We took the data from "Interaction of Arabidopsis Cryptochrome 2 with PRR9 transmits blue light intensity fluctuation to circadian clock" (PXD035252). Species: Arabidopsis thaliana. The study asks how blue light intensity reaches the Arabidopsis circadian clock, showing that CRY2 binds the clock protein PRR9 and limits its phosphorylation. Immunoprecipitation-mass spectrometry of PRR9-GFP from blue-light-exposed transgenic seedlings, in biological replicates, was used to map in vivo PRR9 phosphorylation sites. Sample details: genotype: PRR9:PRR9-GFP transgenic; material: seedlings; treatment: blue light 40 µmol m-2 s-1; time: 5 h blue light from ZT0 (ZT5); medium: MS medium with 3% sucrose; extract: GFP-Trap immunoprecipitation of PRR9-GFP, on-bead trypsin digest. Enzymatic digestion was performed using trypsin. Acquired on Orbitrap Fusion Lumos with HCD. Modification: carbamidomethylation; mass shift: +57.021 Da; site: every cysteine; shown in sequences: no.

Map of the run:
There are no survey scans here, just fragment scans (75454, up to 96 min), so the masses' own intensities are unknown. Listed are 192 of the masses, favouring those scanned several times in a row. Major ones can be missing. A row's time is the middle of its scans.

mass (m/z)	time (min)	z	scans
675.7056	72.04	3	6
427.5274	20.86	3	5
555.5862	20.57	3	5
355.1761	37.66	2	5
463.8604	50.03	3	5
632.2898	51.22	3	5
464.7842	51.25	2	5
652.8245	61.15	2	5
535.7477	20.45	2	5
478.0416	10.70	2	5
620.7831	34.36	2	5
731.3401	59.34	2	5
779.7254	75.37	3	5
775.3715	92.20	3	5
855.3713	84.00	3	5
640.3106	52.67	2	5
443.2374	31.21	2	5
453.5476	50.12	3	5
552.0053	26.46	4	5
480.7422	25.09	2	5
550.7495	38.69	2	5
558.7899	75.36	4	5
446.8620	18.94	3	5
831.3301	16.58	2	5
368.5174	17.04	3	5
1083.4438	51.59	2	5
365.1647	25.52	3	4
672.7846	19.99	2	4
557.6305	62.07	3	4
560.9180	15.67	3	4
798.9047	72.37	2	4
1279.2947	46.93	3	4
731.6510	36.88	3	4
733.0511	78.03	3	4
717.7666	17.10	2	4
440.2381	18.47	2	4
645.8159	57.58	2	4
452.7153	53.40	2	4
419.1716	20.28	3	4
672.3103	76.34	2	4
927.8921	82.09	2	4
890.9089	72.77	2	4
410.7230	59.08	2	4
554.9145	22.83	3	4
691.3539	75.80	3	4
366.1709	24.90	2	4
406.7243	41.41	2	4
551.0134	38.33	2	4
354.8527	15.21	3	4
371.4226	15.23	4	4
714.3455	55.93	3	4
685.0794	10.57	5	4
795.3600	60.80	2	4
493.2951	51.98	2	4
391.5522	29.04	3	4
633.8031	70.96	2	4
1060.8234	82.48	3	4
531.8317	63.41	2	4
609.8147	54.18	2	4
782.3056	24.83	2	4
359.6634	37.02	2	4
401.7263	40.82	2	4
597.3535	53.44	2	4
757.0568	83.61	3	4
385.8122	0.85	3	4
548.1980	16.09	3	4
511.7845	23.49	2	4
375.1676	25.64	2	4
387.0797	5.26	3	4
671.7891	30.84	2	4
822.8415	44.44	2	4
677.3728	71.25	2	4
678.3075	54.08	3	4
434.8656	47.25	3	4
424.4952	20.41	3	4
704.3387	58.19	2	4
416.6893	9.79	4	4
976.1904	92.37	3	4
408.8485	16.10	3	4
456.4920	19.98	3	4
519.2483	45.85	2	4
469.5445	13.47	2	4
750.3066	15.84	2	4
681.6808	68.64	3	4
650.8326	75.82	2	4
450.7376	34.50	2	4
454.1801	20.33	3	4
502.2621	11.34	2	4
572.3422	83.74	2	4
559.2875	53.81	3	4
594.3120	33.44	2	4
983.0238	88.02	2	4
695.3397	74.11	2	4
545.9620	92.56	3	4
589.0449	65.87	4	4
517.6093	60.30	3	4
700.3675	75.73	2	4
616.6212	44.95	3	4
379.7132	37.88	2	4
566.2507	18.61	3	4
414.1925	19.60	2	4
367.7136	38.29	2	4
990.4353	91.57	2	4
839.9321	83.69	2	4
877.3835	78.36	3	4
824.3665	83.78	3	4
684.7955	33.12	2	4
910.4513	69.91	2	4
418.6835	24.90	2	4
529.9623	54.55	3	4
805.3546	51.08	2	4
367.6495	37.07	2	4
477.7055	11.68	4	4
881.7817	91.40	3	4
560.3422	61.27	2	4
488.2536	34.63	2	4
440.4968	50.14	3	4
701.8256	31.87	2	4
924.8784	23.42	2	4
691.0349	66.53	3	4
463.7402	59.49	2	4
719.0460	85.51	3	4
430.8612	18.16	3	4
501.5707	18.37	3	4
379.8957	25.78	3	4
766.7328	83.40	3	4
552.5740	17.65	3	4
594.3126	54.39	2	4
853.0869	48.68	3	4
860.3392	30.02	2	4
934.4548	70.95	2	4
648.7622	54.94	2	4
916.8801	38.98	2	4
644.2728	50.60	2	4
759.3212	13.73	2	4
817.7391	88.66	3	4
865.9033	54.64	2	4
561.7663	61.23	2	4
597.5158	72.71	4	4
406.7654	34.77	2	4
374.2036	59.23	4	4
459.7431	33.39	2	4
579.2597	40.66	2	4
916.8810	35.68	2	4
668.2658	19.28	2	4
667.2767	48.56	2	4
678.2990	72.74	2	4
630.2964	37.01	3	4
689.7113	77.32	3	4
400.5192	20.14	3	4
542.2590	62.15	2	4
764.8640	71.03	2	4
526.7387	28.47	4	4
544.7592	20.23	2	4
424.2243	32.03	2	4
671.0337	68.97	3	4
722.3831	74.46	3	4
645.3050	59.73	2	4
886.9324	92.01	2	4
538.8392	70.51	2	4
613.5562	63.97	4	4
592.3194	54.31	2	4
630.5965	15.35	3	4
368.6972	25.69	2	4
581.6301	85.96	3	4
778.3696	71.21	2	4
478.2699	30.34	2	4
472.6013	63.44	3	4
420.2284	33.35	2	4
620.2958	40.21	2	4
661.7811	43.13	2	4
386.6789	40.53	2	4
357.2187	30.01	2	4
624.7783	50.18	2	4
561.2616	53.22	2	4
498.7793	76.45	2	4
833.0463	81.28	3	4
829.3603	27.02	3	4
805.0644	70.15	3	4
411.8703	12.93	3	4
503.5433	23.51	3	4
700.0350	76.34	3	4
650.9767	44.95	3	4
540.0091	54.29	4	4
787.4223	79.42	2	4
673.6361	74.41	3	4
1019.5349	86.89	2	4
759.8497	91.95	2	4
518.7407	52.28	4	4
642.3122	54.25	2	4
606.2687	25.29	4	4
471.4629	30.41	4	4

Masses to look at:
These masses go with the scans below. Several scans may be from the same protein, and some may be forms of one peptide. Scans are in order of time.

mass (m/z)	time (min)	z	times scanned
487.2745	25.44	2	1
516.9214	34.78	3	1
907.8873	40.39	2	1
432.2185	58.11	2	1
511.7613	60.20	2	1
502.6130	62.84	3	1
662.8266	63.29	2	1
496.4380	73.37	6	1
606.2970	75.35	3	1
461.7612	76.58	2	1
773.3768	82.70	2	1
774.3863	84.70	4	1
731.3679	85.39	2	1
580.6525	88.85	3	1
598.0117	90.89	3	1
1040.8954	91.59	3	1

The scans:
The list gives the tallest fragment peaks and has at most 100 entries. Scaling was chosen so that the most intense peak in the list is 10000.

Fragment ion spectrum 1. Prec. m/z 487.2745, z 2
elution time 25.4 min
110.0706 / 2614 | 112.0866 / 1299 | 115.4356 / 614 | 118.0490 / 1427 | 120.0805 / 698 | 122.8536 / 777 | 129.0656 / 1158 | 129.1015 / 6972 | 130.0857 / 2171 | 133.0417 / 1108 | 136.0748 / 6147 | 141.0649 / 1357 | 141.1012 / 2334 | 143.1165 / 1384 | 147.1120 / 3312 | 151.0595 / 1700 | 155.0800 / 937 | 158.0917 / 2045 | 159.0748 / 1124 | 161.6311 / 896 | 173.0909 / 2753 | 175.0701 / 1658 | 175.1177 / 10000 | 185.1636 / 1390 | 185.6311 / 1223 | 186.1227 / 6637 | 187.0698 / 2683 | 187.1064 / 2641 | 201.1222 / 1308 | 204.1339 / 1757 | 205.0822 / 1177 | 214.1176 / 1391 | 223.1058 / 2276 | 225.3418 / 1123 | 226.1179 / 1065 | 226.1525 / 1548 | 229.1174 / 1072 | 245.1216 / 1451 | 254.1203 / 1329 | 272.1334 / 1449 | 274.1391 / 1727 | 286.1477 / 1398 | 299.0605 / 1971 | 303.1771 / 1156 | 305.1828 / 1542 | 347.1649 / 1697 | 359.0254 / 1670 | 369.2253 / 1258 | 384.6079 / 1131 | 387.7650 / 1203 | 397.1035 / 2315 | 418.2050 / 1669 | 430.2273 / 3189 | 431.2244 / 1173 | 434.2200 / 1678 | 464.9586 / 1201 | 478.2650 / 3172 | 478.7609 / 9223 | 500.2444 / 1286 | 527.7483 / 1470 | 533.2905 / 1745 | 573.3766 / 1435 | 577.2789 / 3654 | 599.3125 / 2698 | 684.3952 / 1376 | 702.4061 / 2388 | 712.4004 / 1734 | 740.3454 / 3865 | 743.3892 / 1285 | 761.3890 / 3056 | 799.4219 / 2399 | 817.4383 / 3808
Match: RDEVVLSR (firm)
Protein: BED-type domain-containing protein (AXX17_At3g15430, A0A178VM53)
Fragment matches: imm R-NH3 112.09 | y1-NH3 158.09 | y1 175.12 | y2-NH3 245.12 | b2-H2O 254.12 | b2 272.13 | parent-H2O^2+ 478.27 | parent-NH3^2+ 478.76 | b4 500.24 | y5 573.38 | b5 599.31 | y6-H2O 684.40 | y6 702.41 | b6 712.40 | b7 799.42 | y7 817.44

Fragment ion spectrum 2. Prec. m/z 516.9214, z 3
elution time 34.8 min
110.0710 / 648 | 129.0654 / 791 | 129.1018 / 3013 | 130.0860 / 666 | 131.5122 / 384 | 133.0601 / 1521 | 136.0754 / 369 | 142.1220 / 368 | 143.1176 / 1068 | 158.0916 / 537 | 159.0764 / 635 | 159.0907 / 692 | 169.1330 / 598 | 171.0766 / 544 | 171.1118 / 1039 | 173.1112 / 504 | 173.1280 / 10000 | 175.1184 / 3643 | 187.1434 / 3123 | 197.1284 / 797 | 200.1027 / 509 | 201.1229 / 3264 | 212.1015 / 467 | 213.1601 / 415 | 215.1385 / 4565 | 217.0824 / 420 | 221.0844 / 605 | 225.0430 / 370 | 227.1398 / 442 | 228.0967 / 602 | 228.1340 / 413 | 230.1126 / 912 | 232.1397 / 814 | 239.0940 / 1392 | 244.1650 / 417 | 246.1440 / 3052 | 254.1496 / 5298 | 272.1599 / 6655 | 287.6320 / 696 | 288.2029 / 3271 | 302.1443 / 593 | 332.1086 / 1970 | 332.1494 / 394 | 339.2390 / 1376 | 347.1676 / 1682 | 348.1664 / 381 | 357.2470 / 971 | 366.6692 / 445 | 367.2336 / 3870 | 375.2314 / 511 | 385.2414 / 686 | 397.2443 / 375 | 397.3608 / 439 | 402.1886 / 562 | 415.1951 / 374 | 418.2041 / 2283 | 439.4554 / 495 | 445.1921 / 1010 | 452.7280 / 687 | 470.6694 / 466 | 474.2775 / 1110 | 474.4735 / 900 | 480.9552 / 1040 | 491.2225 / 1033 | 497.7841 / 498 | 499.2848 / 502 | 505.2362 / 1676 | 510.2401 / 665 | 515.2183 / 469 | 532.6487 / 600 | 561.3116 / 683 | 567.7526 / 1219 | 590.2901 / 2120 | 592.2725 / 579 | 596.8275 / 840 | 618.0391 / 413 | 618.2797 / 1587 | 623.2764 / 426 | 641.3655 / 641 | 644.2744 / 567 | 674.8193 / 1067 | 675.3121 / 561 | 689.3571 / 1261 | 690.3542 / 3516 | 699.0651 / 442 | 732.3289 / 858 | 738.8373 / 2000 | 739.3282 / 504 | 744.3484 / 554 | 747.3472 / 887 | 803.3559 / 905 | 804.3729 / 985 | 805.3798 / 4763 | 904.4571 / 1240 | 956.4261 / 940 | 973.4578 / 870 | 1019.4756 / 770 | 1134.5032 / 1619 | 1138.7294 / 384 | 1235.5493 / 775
Match: TVLTDDVDGDQSKR (firm)
Protein: hypothetical protein (AT9943_LOCUS9770, A0A7G2EEM9)
Fragment matches: y1-NH3 158.09 | a2 173.13 | y1 175.12 | b2 201.12 | int TDD 332.11 | b4-H2O 397.24 | int LTDD 445.19 | y8^2+ 452.73 | y9^2+ 510.24 | y10^2+ 567.75 | y11^2+ 618.28 | y12^2+ 674.82 | y6 690.35 | y7 805.38 | y8 904.46 | y9 1019.48 | y10 1134.50 | y11 1235.55
Another precursor seems to contribute: GATLVVSGDGR/2 at m/z 516.28, with b2 129.07 | b3 230.11 | y2 232.14 | y3 347.17 | y5 491.22 | y6 590.29 | y7 689.36

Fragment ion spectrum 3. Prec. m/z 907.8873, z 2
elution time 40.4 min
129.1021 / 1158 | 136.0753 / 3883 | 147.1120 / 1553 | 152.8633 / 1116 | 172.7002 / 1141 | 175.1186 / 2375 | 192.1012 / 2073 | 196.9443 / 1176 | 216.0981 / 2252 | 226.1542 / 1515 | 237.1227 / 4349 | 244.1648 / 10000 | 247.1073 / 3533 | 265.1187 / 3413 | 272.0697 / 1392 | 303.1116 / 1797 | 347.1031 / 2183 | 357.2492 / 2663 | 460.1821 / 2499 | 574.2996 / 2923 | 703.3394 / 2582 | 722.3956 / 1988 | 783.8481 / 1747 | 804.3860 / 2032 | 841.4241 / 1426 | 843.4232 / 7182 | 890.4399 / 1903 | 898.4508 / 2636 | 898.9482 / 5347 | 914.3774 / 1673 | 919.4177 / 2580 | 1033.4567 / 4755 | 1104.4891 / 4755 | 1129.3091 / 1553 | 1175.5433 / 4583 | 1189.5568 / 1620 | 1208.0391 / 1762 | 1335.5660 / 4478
Match: YTSQCAANDTEGCLPK (firm)
Protein: Protein MEI2-like 1 (ML1, Q8W4I9)
Fragment matches: y1-H2O 129.10 | imm Y 136.08 | y1 147.11 | int SQ 216.10 | y2-H2O 226.15 | a2 237.12 | y2 244.16 | b2-H2O 247.11 | b2 265.12 | int CAA 303.11 | int EGC 347.10 | y3 357.25 | int EGCL 460.18 | y5 574.30 | y6 703.34 | y7 804.39 | y8 919.42 | y9 1033.46 | y10 1104.49 | y11 1175.54 | y12 1335.57

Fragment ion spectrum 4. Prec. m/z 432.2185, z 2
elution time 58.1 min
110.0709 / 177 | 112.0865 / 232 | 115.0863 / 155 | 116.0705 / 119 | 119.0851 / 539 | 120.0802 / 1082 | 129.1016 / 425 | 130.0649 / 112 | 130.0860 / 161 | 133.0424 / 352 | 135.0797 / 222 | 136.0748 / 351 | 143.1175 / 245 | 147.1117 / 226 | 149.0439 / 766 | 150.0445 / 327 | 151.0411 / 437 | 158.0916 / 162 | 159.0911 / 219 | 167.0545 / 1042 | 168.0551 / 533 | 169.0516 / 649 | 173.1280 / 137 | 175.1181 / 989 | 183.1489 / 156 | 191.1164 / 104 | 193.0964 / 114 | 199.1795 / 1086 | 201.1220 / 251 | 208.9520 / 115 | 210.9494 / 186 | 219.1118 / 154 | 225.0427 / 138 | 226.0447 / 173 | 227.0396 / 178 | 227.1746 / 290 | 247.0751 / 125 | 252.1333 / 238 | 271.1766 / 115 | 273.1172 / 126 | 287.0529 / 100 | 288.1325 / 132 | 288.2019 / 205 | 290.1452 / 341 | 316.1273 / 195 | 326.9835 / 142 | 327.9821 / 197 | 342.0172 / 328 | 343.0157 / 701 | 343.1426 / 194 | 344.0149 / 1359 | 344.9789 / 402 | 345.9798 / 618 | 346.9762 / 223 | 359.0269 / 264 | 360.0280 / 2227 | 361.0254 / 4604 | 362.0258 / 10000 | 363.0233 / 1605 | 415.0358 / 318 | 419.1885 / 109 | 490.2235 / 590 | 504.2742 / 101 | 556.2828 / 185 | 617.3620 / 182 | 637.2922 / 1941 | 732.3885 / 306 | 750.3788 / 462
Match: MDISELR (tentative); or MDLLSER (speculative)
The fragments do not clearly separate these candidates.
Protein: Protein PLASTID MOVEMENT IMPAIRED 1 (PMI1, Q9C8E6), if the peptide is right
Fragment matches (best match): imm R-NH3 112.09 | y1-NH3 158.09 | y1 175.12 | b2 247.08 | y2-NH3 271.18 | y2 288.20 | y4 504.27 | y5 617.36 | y6 732.39

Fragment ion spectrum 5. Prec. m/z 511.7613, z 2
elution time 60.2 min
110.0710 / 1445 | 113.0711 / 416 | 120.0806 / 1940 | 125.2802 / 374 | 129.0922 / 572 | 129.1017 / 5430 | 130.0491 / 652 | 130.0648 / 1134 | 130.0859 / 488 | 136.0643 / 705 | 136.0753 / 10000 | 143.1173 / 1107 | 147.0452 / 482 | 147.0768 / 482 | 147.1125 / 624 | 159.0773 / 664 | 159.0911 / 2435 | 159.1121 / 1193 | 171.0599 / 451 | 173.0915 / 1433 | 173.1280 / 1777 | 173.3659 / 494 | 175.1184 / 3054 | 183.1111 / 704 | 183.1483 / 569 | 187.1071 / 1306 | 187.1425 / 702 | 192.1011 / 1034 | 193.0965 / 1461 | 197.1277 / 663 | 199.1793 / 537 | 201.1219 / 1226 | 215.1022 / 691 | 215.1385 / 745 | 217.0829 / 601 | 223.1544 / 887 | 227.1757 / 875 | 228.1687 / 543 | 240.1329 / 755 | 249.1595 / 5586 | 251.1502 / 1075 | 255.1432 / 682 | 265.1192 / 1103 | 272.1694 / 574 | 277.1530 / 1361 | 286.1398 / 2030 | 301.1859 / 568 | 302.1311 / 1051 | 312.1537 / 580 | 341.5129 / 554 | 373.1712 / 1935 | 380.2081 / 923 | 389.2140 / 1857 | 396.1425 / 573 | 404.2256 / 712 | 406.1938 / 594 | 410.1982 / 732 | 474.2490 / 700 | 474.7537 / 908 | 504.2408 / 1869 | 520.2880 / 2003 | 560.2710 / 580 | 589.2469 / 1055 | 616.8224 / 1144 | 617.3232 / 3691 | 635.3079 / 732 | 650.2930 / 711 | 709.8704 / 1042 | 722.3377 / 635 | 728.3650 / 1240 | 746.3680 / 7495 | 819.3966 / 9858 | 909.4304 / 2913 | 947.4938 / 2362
Match: LYELDVDR (firm)
Protein: Protein MEI2-like 1 (ML1, Q8W4I9) (or a close relative)
Fragment matches: imm Y 136.08 | y1 175.12 | a2 249.16 | b2 277.15 | y3 389.21 | b3 406.19 | y4 504.24 | y5 617.32 | y6 746.37 | y7 909.43

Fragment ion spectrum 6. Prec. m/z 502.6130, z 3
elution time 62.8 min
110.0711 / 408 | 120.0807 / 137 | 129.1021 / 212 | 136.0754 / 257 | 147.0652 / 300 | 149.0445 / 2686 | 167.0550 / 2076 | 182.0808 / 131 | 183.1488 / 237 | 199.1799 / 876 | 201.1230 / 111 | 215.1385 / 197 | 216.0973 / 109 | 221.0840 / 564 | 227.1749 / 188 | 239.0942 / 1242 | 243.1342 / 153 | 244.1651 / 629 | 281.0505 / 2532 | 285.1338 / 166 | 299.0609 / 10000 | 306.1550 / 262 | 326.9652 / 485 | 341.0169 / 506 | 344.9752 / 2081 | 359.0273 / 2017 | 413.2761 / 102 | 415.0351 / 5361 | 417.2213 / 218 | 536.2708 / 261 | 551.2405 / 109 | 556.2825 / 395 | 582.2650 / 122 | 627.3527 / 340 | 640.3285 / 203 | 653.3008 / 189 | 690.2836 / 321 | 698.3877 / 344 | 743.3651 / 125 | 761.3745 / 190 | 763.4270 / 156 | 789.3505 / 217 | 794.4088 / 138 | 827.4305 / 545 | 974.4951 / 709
Match: IIPAHFEAPINAGR (good)
Protein: hypothetical protein (AT9943_LOCUS9770, A0A7G2EEM9)
Fragment matches: imm H 110.07 | imm F 120.08 | a2 199.18 | b2 227.17 | y4 417.22 | y10^2+ 556.28 | y6 627.35 | y12^2+ 640.33 | y7 698.39 | y8 827.43 | y9 974.50

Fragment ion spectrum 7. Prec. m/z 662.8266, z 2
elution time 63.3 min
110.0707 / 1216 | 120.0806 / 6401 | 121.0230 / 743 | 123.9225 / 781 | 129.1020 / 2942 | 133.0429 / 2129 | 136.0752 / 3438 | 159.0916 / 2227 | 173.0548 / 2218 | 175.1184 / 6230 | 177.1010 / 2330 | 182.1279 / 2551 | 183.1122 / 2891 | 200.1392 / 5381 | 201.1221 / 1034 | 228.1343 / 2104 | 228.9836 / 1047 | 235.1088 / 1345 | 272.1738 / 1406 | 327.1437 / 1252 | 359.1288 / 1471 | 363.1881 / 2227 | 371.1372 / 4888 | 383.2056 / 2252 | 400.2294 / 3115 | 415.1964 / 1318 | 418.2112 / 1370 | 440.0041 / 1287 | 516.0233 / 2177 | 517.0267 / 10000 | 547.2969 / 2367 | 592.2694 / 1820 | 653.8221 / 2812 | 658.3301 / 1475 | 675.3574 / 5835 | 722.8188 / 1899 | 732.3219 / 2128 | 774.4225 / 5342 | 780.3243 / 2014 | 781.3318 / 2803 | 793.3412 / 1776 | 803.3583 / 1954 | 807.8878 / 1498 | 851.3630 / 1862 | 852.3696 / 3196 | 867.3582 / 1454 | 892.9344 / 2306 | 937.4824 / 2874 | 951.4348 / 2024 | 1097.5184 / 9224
Match: QVCYVQFPQR (firm)
Protein: Cellulose synthase A catalytic subunit 3 [UDP-forming] (CESA3, Q941L0)
Fragment matches: imm F 120.08 | imm C(cam) 133.04 | imm Y 136.08 | y1 175.12 | a2 200.14 | b2 228.13 | b3-NH3 371.14 | y3-NH3 383.21 | y3 400.23 | y4 547.30 | parent-H2O^2+ 653.82 | y5-NH3 658.33 | y5 675.36 | y6 774.42 | y7 937.48 | y8 1097.52

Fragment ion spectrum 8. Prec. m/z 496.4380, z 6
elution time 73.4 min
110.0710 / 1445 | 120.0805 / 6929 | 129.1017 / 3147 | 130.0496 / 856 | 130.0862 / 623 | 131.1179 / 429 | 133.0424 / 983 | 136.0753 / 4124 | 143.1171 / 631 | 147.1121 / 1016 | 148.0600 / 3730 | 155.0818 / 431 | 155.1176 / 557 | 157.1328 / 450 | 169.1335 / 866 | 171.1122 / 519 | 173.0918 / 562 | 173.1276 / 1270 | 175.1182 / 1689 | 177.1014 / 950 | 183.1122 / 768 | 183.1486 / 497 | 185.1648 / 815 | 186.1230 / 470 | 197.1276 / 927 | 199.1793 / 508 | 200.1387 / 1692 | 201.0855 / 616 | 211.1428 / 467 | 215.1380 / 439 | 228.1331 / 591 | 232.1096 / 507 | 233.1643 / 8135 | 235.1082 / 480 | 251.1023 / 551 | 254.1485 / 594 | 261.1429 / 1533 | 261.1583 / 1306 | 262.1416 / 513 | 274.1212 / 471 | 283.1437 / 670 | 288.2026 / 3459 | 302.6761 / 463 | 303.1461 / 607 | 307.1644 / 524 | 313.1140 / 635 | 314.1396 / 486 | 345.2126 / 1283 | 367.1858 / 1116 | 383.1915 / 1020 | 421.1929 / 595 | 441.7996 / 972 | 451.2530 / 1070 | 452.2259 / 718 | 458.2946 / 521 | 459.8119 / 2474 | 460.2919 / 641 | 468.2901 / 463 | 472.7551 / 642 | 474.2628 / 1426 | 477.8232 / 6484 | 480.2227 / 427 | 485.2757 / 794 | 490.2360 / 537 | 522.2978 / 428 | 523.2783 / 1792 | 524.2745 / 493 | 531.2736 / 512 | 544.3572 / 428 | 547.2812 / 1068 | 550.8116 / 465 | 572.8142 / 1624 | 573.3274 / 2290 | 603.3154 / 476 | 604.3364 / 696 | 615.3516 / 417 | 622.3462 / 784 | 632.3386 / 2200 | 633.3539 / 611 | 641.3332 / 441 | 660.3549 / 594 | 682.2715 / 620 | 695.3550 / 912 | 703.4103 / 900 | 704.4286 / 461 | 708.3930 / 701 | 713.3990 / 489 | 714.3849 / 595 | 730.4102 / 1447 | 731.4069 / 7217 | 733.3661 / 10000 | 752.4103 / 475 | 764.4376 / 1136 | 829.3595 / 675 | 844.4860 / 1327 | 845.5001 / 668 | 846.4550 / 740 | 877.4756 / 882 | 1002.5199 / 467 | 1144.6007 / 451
Match: NILCEVVDKHHASILVVGSHGYGAIKR as its M+1 isotope (good)
Protein: Adenine nucleotide alpha hydrolases-like superfamily protein (At2g47710, O82240)
Fragment matches: imm H 110.07 | imm C(cam) 133.04 | imm Y 136.08 | y1 175.12 | a2 200.14 | b2 228.13 | y8^2+ 451.25 | y10^2+ 523.28 | y5 544.36 | y11^2+ 572.81 | y12^2+ 622.35 | y7 764.44

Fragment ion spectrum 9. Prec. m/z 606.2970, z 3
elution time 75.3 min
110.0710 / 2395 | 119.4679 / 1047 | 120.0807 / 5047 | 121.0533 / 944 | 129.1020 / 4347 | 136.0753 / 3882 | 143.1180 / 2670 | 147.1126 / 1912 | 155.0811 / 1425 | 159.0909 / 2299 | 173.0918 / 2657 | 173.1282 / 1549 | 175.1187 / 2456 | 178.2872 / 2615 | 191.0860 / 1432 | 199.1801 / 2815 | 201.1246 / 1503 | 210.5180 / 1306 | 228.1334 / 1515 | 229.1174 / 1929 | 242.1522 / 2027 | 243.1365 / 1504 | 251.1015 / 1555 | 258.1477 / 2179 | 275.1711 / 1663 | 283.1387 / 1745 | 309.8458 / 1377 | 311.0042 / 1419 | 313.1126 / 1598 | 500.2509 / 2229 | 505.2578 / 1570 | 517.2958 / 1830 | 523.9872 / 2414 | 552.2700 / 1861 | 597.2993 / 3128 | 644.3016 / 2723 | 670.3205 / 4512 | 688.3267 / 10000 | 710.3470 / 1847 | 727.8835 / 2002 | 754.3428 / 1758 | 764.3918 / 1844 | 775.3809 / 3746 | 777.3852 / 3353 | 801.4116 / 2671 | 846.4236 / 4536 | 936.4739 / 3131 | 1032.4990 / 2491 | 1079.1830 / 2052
Match: DRDLSTPWAEEIEQK (firm)
Protein: hypothetical protein (AT9943_LOCUS9770, A0A7G2EEM9)
Fragment matches: y1-H2O 129.10 | y1 147.11 | imm W 159.09 | y2-NH3 258.15 | y2 275.17 | b4 500.25 | y4 517.30 | b6-H2O 670.32 | b6 688.33 | y6 775.38 | y7 846.42 | y8 1032.50

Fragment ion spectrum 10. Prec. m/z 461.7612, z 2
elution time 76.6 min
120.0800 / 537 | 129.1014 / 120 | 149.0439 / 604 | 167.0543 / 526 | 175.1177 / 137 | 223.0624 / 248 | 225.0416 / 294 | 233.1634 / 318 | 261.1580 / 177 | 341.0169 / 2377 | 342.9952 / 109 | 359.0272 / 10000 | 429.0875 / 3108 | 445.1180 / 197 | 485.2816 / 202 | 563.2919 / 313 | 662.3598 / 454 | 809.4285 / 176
Match: IFVGPFSR (good)
Protein: hypothetical protein (AT9943_LOCUS9770, A0A7G2EEM9)
Fragment matches: imm F 120.08 | y1 175.12 | a2 233.16 | b2 261.16 | y5 563.29 | y6 662.36 | y7 809.43

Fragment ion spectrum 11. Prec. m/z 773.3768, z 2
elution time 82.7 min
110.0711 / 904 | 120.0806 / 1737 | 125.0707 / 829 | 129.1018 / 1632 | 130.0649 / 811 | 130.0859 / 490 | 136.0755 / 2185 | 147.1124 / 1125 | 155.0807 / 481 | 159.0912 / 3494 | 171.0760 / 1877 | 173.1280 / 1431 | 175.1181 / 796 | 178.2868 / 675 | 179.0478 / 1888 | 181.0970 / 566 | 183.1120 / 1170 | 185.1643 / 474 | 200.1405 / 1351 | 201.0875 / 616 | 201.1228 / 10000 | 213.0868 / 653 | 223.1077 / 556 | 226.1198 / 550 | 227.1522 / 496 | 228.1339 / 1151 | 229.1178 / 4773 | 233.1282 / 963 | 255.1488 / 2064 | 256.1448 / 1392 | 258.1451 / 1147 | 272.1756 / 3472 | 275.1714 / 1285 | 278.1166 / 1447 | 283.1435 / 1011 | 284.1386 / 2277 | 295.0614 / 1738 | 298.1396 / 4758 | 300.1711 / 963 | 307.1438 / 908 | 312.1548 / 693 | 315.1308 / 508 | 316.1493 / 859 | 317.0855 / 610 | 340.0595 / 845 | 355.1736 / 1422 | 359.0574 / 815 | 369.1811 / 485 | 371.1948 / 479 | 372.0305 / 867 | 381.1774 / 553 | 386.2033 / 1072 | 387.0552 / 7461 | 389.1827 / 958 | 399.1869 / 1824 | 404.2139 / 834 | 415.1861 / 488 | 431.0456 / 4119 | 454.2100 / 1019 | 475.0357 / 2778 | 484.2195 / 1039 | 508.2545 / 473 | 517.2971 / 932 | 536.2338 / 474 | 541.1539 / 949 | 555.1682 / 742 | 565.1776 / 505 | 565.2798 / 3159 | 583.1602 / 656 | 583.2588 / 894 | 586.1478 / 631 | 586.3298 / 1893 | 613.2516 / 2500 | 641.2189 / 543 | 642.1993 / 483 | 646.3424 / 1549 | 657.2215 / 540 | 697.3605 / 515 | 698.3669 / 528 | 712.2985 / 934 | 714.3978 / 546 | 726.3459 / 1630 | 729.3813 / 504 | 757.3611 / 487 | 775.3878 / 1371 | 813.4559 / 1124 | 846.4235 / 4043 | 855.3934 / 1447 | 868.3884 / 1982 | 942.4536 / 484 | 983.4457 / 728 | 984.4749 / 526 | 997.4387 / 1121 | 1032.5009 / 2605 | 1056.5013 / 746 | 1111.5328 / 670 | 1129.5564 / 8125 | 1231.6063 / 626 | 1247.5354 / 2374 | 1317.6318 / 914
Compared with scan 9, this peptide measures about 271.13 Da lighter. Recurring here: scan 9's y1, y2, y4, y6, y7 and y8. Moved by the same mass: that scan's b4 to 229.12 (b2 here).
Match: DLSTPWAEEIEQK (firm)
Protein: hypothetical protein (AT9943_LOCUS9770, A0A7G2EEM9)
Fragment matches: y1-H2O 129.10 | y1-NH3 130.09 | y1 147.11 | imm W 159.09 | a2 201.12 | b2 229.12 | y2-NH3 258.15 | y2 275.17 | b3-H2O 298.14 | b3 316.15 | int PWA 355.17 | int IEQ 371.19 | y3-H2O 386.20 | b4-H2O 399.19 | y3 404.21 | int PWAE 484.22 | y4 517.30 | y9^2+ 565.28 | y5 646.34 | int PWAEEI 726.35 | y6 775.39 | y7 846.42 | y8 1032.50 | y9-H2O 1111.53 | y9 1129.56 | y11 1317.63
Another precursor seems to contribute: WLSYEGVEEFCK/2 at m/z 773.85, with b2 300.17 | y2 307.14 | y3 454.21 | y4 583.26 | y5 712.30 | y7 868.39

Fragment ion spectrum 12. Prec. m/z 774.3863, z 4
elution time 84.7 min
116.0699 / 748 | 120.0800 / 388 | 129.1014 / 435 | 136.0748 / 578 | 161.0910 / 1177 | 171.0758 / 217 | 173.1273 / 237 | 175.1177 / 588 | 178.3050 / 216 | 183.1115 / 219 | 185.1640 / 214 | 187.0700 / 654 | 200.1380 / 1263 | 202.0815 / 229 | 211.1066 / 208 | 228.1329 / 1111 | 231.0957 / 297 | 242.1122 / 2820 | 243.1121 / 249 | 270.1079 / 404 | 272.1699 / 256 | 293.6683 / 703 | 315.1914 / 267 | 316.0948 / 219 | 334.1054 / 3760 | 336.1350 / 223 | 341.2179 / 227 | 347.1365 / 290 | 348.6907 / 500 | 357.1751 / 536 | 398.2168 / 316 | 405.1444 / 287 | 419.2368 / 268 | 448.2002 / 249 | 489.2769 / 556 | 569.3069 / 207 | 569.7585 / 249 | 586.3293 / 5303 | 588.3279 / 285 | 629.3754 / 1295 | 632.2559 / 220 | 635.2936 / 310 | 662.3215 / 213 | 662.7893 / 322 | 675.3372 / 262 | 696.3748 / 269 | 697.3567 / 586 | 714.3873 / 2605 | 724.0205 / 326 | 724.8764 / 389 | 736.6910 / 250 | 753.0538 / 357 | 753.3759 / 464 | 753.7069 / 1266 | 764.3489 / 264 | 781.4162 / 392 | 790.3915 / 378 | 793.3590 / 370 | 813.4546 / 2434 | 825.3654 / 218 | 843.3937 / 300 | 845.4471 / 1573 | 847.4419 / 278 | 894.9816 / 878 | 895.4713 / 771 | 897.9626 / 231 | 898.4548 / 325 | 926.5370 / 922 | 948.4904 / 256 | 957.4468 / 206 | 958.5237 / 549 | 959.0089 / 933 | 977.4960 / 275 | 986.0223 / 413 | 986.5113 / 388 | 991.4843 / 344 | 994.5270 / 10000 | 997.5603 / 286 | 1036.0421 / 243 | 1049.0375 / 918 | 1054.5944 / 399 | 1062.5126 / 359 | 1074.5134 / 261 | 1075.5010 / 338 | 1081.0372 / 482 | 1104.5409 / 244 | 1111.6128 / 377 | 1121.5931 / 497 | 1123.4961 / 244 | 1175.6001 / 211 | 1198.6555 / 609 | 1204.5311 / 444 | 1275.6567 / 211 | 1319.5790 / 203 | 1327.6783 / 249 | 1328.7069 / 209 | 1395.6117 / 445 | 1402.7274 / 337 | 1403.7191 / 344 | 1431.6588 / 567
Match: FLHETSQNQNTTTDLDKYLSEPIFPR (good)
Protein: BED-type domain-containing protein (AXX17_At3g15430, A0A178VM53)
Fragment matches: imm F 120.08 | imm Y 136.07 | y1 175.12 | y2 272.17 | y5^2+ 315.19 | b3 398.22 | y3 419.24 | y5 629.38 | b7 843.39 | y7 845.45 | y14^2+ 847.44 | y15^2+ 897.96 | y16^2+ 948.49 | b8 957.45 | y8 958.52 | y9 1121.59

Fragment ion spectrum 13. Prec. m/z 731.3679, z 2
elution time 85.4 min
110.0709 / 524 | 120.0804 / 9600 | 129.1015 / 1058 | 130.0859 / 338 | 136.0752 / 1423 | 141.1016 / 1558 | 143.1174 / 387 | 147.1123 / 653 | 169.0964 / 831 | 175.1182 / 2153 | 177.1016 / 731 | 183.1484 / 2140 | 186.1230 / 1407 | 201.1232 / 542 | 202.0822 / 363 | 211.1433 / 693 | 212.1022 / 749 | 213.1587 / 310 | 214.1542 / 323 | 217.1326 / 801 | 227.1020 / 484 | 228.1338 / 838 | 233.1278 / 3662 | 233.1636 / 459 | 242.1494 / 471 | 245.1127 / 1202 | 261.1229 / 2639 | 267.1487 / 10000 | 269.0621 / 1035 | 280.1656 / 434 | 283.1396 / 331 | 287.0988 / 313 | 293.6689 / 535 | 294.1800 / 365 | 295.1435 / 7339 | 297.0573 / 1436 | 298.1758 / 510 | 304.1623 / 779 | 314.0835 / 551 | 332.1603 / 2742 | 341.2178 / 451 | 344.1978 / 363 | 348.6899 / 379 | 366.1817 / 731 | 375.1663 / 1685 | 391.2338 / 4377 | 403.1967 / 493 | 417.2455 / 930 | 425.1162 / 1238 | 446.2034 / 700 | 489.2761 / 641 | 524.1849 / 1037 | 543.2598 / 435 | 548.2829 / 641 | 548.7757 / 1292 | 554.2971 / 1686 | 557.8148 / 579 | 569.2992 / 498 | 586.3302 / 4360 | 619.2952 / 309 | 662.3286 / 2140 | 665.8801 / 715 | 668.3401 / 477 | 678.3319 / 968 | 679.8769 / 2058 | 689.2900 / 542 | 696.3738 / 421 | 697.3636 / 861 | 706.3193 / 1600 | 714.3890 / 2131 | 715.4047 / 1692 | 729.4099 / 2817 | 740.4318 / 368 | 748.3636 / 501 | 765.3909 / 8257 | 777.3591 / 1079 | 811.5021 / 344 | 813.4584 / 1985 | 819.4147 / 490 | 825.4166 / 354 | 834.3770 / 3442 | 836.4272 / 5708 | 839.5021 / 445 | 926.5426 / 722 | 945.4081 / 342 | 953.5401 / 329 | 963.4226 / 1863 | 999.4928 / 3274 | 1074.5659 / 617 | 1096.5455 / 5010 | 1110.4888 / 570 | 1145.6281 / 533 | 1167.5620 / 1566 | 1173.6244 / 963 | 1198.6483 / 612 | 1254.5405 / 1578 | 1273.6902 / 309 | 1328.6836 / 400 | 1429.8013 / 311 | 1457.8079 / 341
Match: FFAPYAPNYPFK (good)
Protein: Adenine nucleotide alpha hydrolases-like superfamily protein (At2g47710, O82240)
Fragment matches: imm F 120.08 | y1-H2O 129.10 | y1-NH3 130.09 | imm Y 136.08 | int AP-CO 141.10 | y1 147.11 | int AP 169.10 | int PN 212.10 | int PY-CO 233.13 | int PY 261.12 | a2 267.15 | int APN 283.14 | y2 294.18 | b2 295.14 | int APY 332.16 | b3 366.18 | int PNY 375.17 | y3 391.23 | int APYA 403.20 | int YAPN 446.20 | y9^2+ 548.78 | y4 554.30 | y5 668.34 | int PYAPNY 706.32 | y6-NH3 748.36 | y6 765.39 | y7 836.43 | y8 999.49 | y9 1096.55

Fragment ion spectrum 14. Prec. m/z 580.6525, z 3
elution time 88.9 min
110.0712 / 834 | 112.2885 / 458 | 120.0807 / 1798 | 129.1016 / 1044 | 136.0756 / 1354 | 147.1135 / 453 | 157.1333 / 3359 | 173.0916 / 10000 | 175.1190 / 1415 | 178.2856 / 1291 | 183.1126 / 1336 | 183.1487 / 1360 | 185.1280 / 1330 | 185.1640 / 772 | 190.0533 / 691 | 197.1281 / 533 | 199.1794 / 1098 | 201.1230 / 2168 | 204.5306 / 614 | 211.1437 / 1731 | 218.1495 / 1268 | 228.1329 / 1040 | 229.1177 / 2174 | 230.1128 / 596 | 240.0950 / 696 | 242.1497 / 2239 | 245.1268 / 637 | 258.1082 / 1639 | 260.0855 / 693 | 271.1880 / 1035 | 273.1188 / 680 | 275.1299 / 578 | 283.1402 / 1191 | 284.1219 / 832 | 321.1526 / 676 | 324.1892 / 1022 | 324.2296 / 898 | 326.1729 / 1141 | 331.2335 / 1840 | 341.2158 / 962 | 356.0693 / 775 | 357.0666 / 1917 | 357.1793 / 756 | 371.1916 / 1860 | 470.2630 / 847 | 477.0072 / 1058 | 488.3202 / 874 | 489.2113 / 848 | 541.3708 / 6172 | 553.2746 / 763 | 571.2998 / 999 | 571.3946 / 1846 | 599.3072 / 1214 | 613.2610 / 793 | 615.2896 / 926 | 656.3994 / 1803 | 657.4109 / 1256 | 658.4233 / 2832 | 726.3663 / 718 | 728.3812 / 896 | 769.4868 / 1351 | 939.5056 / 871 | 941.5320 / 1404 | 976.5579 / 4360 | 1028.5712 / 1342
Match: EVLQELSGDLDPIIAK (firm)
Protein: Uncharacterized protein (AXX17_At3g56830, A0A178VJL9)
Fragment matches: y1-H2O 129.10 | y1 147.11 | a2 201.12 | y2 218.15 | b2 229.12 | y5^2+ 271.19 | b3-H2O 324.19 | int PII 324.23 | int LDP 326.17 | y3 331.23 | int LQE 371.19 | b4 470.26 | y5 541.37 | b5 599.31 | y6 656.40 | y7 769.49 | y9 941.53 | y10 1028.57

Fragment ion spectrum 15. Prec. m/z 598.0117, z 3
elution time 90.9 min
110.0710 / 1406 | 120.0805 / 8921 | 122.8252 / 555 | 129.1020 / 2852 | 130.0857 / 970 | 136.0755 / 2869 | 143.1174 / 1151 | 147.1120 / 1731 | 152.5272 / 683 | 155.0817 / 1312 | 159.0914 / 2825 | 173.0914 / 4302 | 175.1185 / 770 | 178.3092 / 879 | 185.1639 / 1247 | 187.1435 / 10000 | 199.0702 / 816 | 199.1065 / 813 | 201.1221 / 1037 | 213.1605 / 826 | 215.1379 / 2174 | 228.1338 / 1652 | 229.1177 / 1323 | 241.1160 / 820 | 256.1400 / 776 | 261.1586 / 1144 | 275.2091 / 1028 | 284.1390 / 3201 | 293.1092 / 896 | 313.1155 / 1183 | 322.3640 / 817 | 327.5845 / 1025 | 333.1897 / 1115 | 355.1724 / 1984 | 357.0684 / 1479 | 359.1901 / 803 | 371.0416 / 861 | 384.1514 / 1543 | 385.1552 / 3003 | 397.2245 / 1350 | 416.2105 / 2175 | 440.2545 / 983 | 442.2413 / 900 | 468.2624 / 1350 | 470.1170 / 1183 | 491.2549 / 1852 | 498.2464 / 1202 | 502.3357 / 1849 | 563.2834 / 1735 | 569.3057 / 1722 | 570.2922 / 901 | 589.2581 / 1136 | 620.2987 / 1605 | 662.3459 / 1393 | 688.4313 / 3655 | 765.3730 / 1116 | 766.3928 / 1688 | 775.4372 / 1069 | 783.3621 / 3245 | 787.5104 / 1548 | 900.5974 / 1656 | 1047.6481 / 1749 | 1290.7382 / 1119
Match: TLSSLDQFLVSVGAVKK (firm)
Protein: hypothetical protein (AT9943_LOCUS9770, A0A7G2EEM9)
Fragment matches: imm F 120.08 | y1-H2O 129.10 | y1-NH3 130.09 | y1 147.11 | a2 187.14 | b2 215.14 | int VGA 228.13 | y2 275.21 | y5 502.34 | y7 688.43 | y8 787.51 | y9 900.60 | y10 1047.65 | y12 1290.74

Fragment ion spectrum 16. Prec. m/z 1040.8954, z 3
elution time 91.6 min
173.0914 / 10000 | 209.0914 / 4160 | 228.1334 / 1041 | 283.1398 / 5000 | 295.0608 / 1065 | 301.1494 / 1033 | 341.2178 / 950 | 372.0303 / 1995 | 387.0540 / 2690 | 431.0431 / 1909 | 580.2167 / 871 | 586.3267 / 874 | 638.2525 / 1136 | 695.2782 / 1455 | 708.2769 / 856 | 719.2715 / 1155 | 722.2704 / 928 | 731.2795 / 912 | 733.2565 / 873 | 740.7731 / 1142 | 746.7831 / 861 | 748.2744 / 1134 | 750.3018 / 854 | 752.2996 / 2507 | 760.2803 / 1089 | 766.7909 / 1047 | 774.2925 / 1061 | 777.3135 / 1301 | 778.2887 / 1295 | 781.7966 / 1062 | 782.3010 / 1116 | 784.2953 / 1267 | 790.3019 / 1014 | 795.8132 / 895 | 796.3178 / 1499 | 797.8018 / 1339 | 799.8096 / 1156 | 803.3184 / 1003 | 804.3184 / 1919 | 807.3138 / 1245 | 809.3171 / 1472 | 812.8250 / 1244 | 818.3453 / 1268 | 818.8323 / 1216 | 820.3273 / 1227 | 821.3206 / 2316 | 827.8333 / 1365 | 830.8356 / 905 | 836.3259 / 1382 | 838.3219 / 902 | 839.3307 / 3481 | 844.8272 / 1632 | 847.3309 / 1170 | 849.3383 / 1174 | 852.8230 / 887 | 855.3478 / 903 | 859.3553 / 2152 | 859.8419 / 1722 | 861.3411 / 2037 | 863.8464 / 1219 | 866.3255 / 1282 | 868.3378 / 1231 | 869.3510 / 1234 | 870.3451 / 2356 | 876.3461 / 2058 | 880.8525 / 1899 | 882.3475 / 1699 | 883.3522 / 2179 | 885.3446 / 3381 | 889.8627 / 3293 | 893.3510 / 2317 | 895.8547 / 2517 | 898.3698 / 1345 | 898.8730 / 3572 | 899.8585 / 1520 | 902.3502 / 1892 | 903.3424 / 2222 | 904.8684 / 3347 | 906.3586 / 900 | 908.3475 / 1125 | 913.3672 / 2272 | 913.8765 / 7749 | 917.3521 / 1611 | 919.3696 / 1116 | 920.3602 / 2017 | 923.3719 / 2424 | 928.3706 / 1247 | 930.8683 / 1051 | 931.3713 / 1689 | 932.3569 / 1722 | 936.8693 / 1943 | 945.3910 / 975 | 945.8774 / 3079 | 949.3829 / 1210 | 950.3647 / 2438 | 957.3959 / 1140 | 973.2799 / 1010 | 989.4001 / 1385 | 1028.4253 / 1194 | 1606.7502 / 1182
Match: not identified

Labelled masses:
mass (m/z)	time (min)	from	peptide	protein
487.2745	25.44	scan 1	RDEVVLSR	BED-type domain-containing protein (A0A178VM53)
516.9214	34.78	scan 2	TVLTDDVDGDQSKR	hypothetical protein (A0A7G2EEM9)
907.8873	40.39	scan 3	YTSQCAANDTEGCLPK	ML1
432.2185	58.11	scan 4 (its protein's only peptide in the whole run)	MDISELR (uncertain)	PMI1, if the peptide is right (rests on one peptide)
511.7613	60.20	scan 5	LYELDVDR	ML1 (or a close relative)
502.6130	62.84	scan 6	IIPAHFEAPINAGR	hypothetical protein (A0A7G2EEM9)
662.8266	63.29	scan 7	QVCYVQFPQR	CESA3
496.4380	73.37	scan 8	NILCEVVDKHHASILVVGSHGYGAIKR as its M+1 isotope	Adenine nucleotide alpha hydrolases-like superfamily protein (O82240)
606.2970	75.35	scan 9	DRDLSTPWAEEIEQK	hypothetical protein (A0A7G2EEM9)
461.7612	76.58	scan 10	IFVGPFSR	hypothetical protein (A0A7G2EEM9)
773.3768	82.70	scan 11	DLSTPWAEEIEQK	hypothetical protein (A0A7G2EEM9)
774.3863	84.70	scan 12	FLHETSQNQNTTTDLDKYLSEPIFPR	BED-type domain-containing protein (A0A178VM53)
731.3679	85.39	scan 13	FFAPYAPNYPFK	Adenine nucleotide alpha hydrolases-like superfamily protein (O82240)
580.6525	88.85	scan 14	EVLQELSGDLDPIIAK	Uncharacterized protein (A0A178VJL9)
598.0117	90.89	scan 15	TLSSLDQFLVSVGAVKK	hypothetical protein (A0A7G2EEM9)
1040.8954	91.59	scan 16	not assigned	-

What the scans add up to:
- Scans 1 and 12: 2 peptides of BED-type domain-containing protein (AXX17_At3g15430, A0A178VM53). These scans cover residues 112-119 and 555-580 of its 668 residues.
- Scans 2, 6, 9, 10, 11 and 15: 6 peptides of hypothetical protein (AT9943_LOCUS9770, A0A7G2EEM9). These scans cover residues 61-74, 171-178, 213-227, 372-385 and 431-447 of its 515 residues.
- Scans 3 and 5: 2 peptides of Protein MEI2-like 1 (ML1, Q8W4I9). These scans cover residues 380-395 and 728-735 of its 915 residues. 1 of the peptides could also come from a close relative.
- Scans 8 and 13: 2 peptides of Adenine nucleotide alpha hydrolases-like superfamily protein (At2g47710, O82240). These scans cover residues 31-42 and 108-134 of its 162 residues.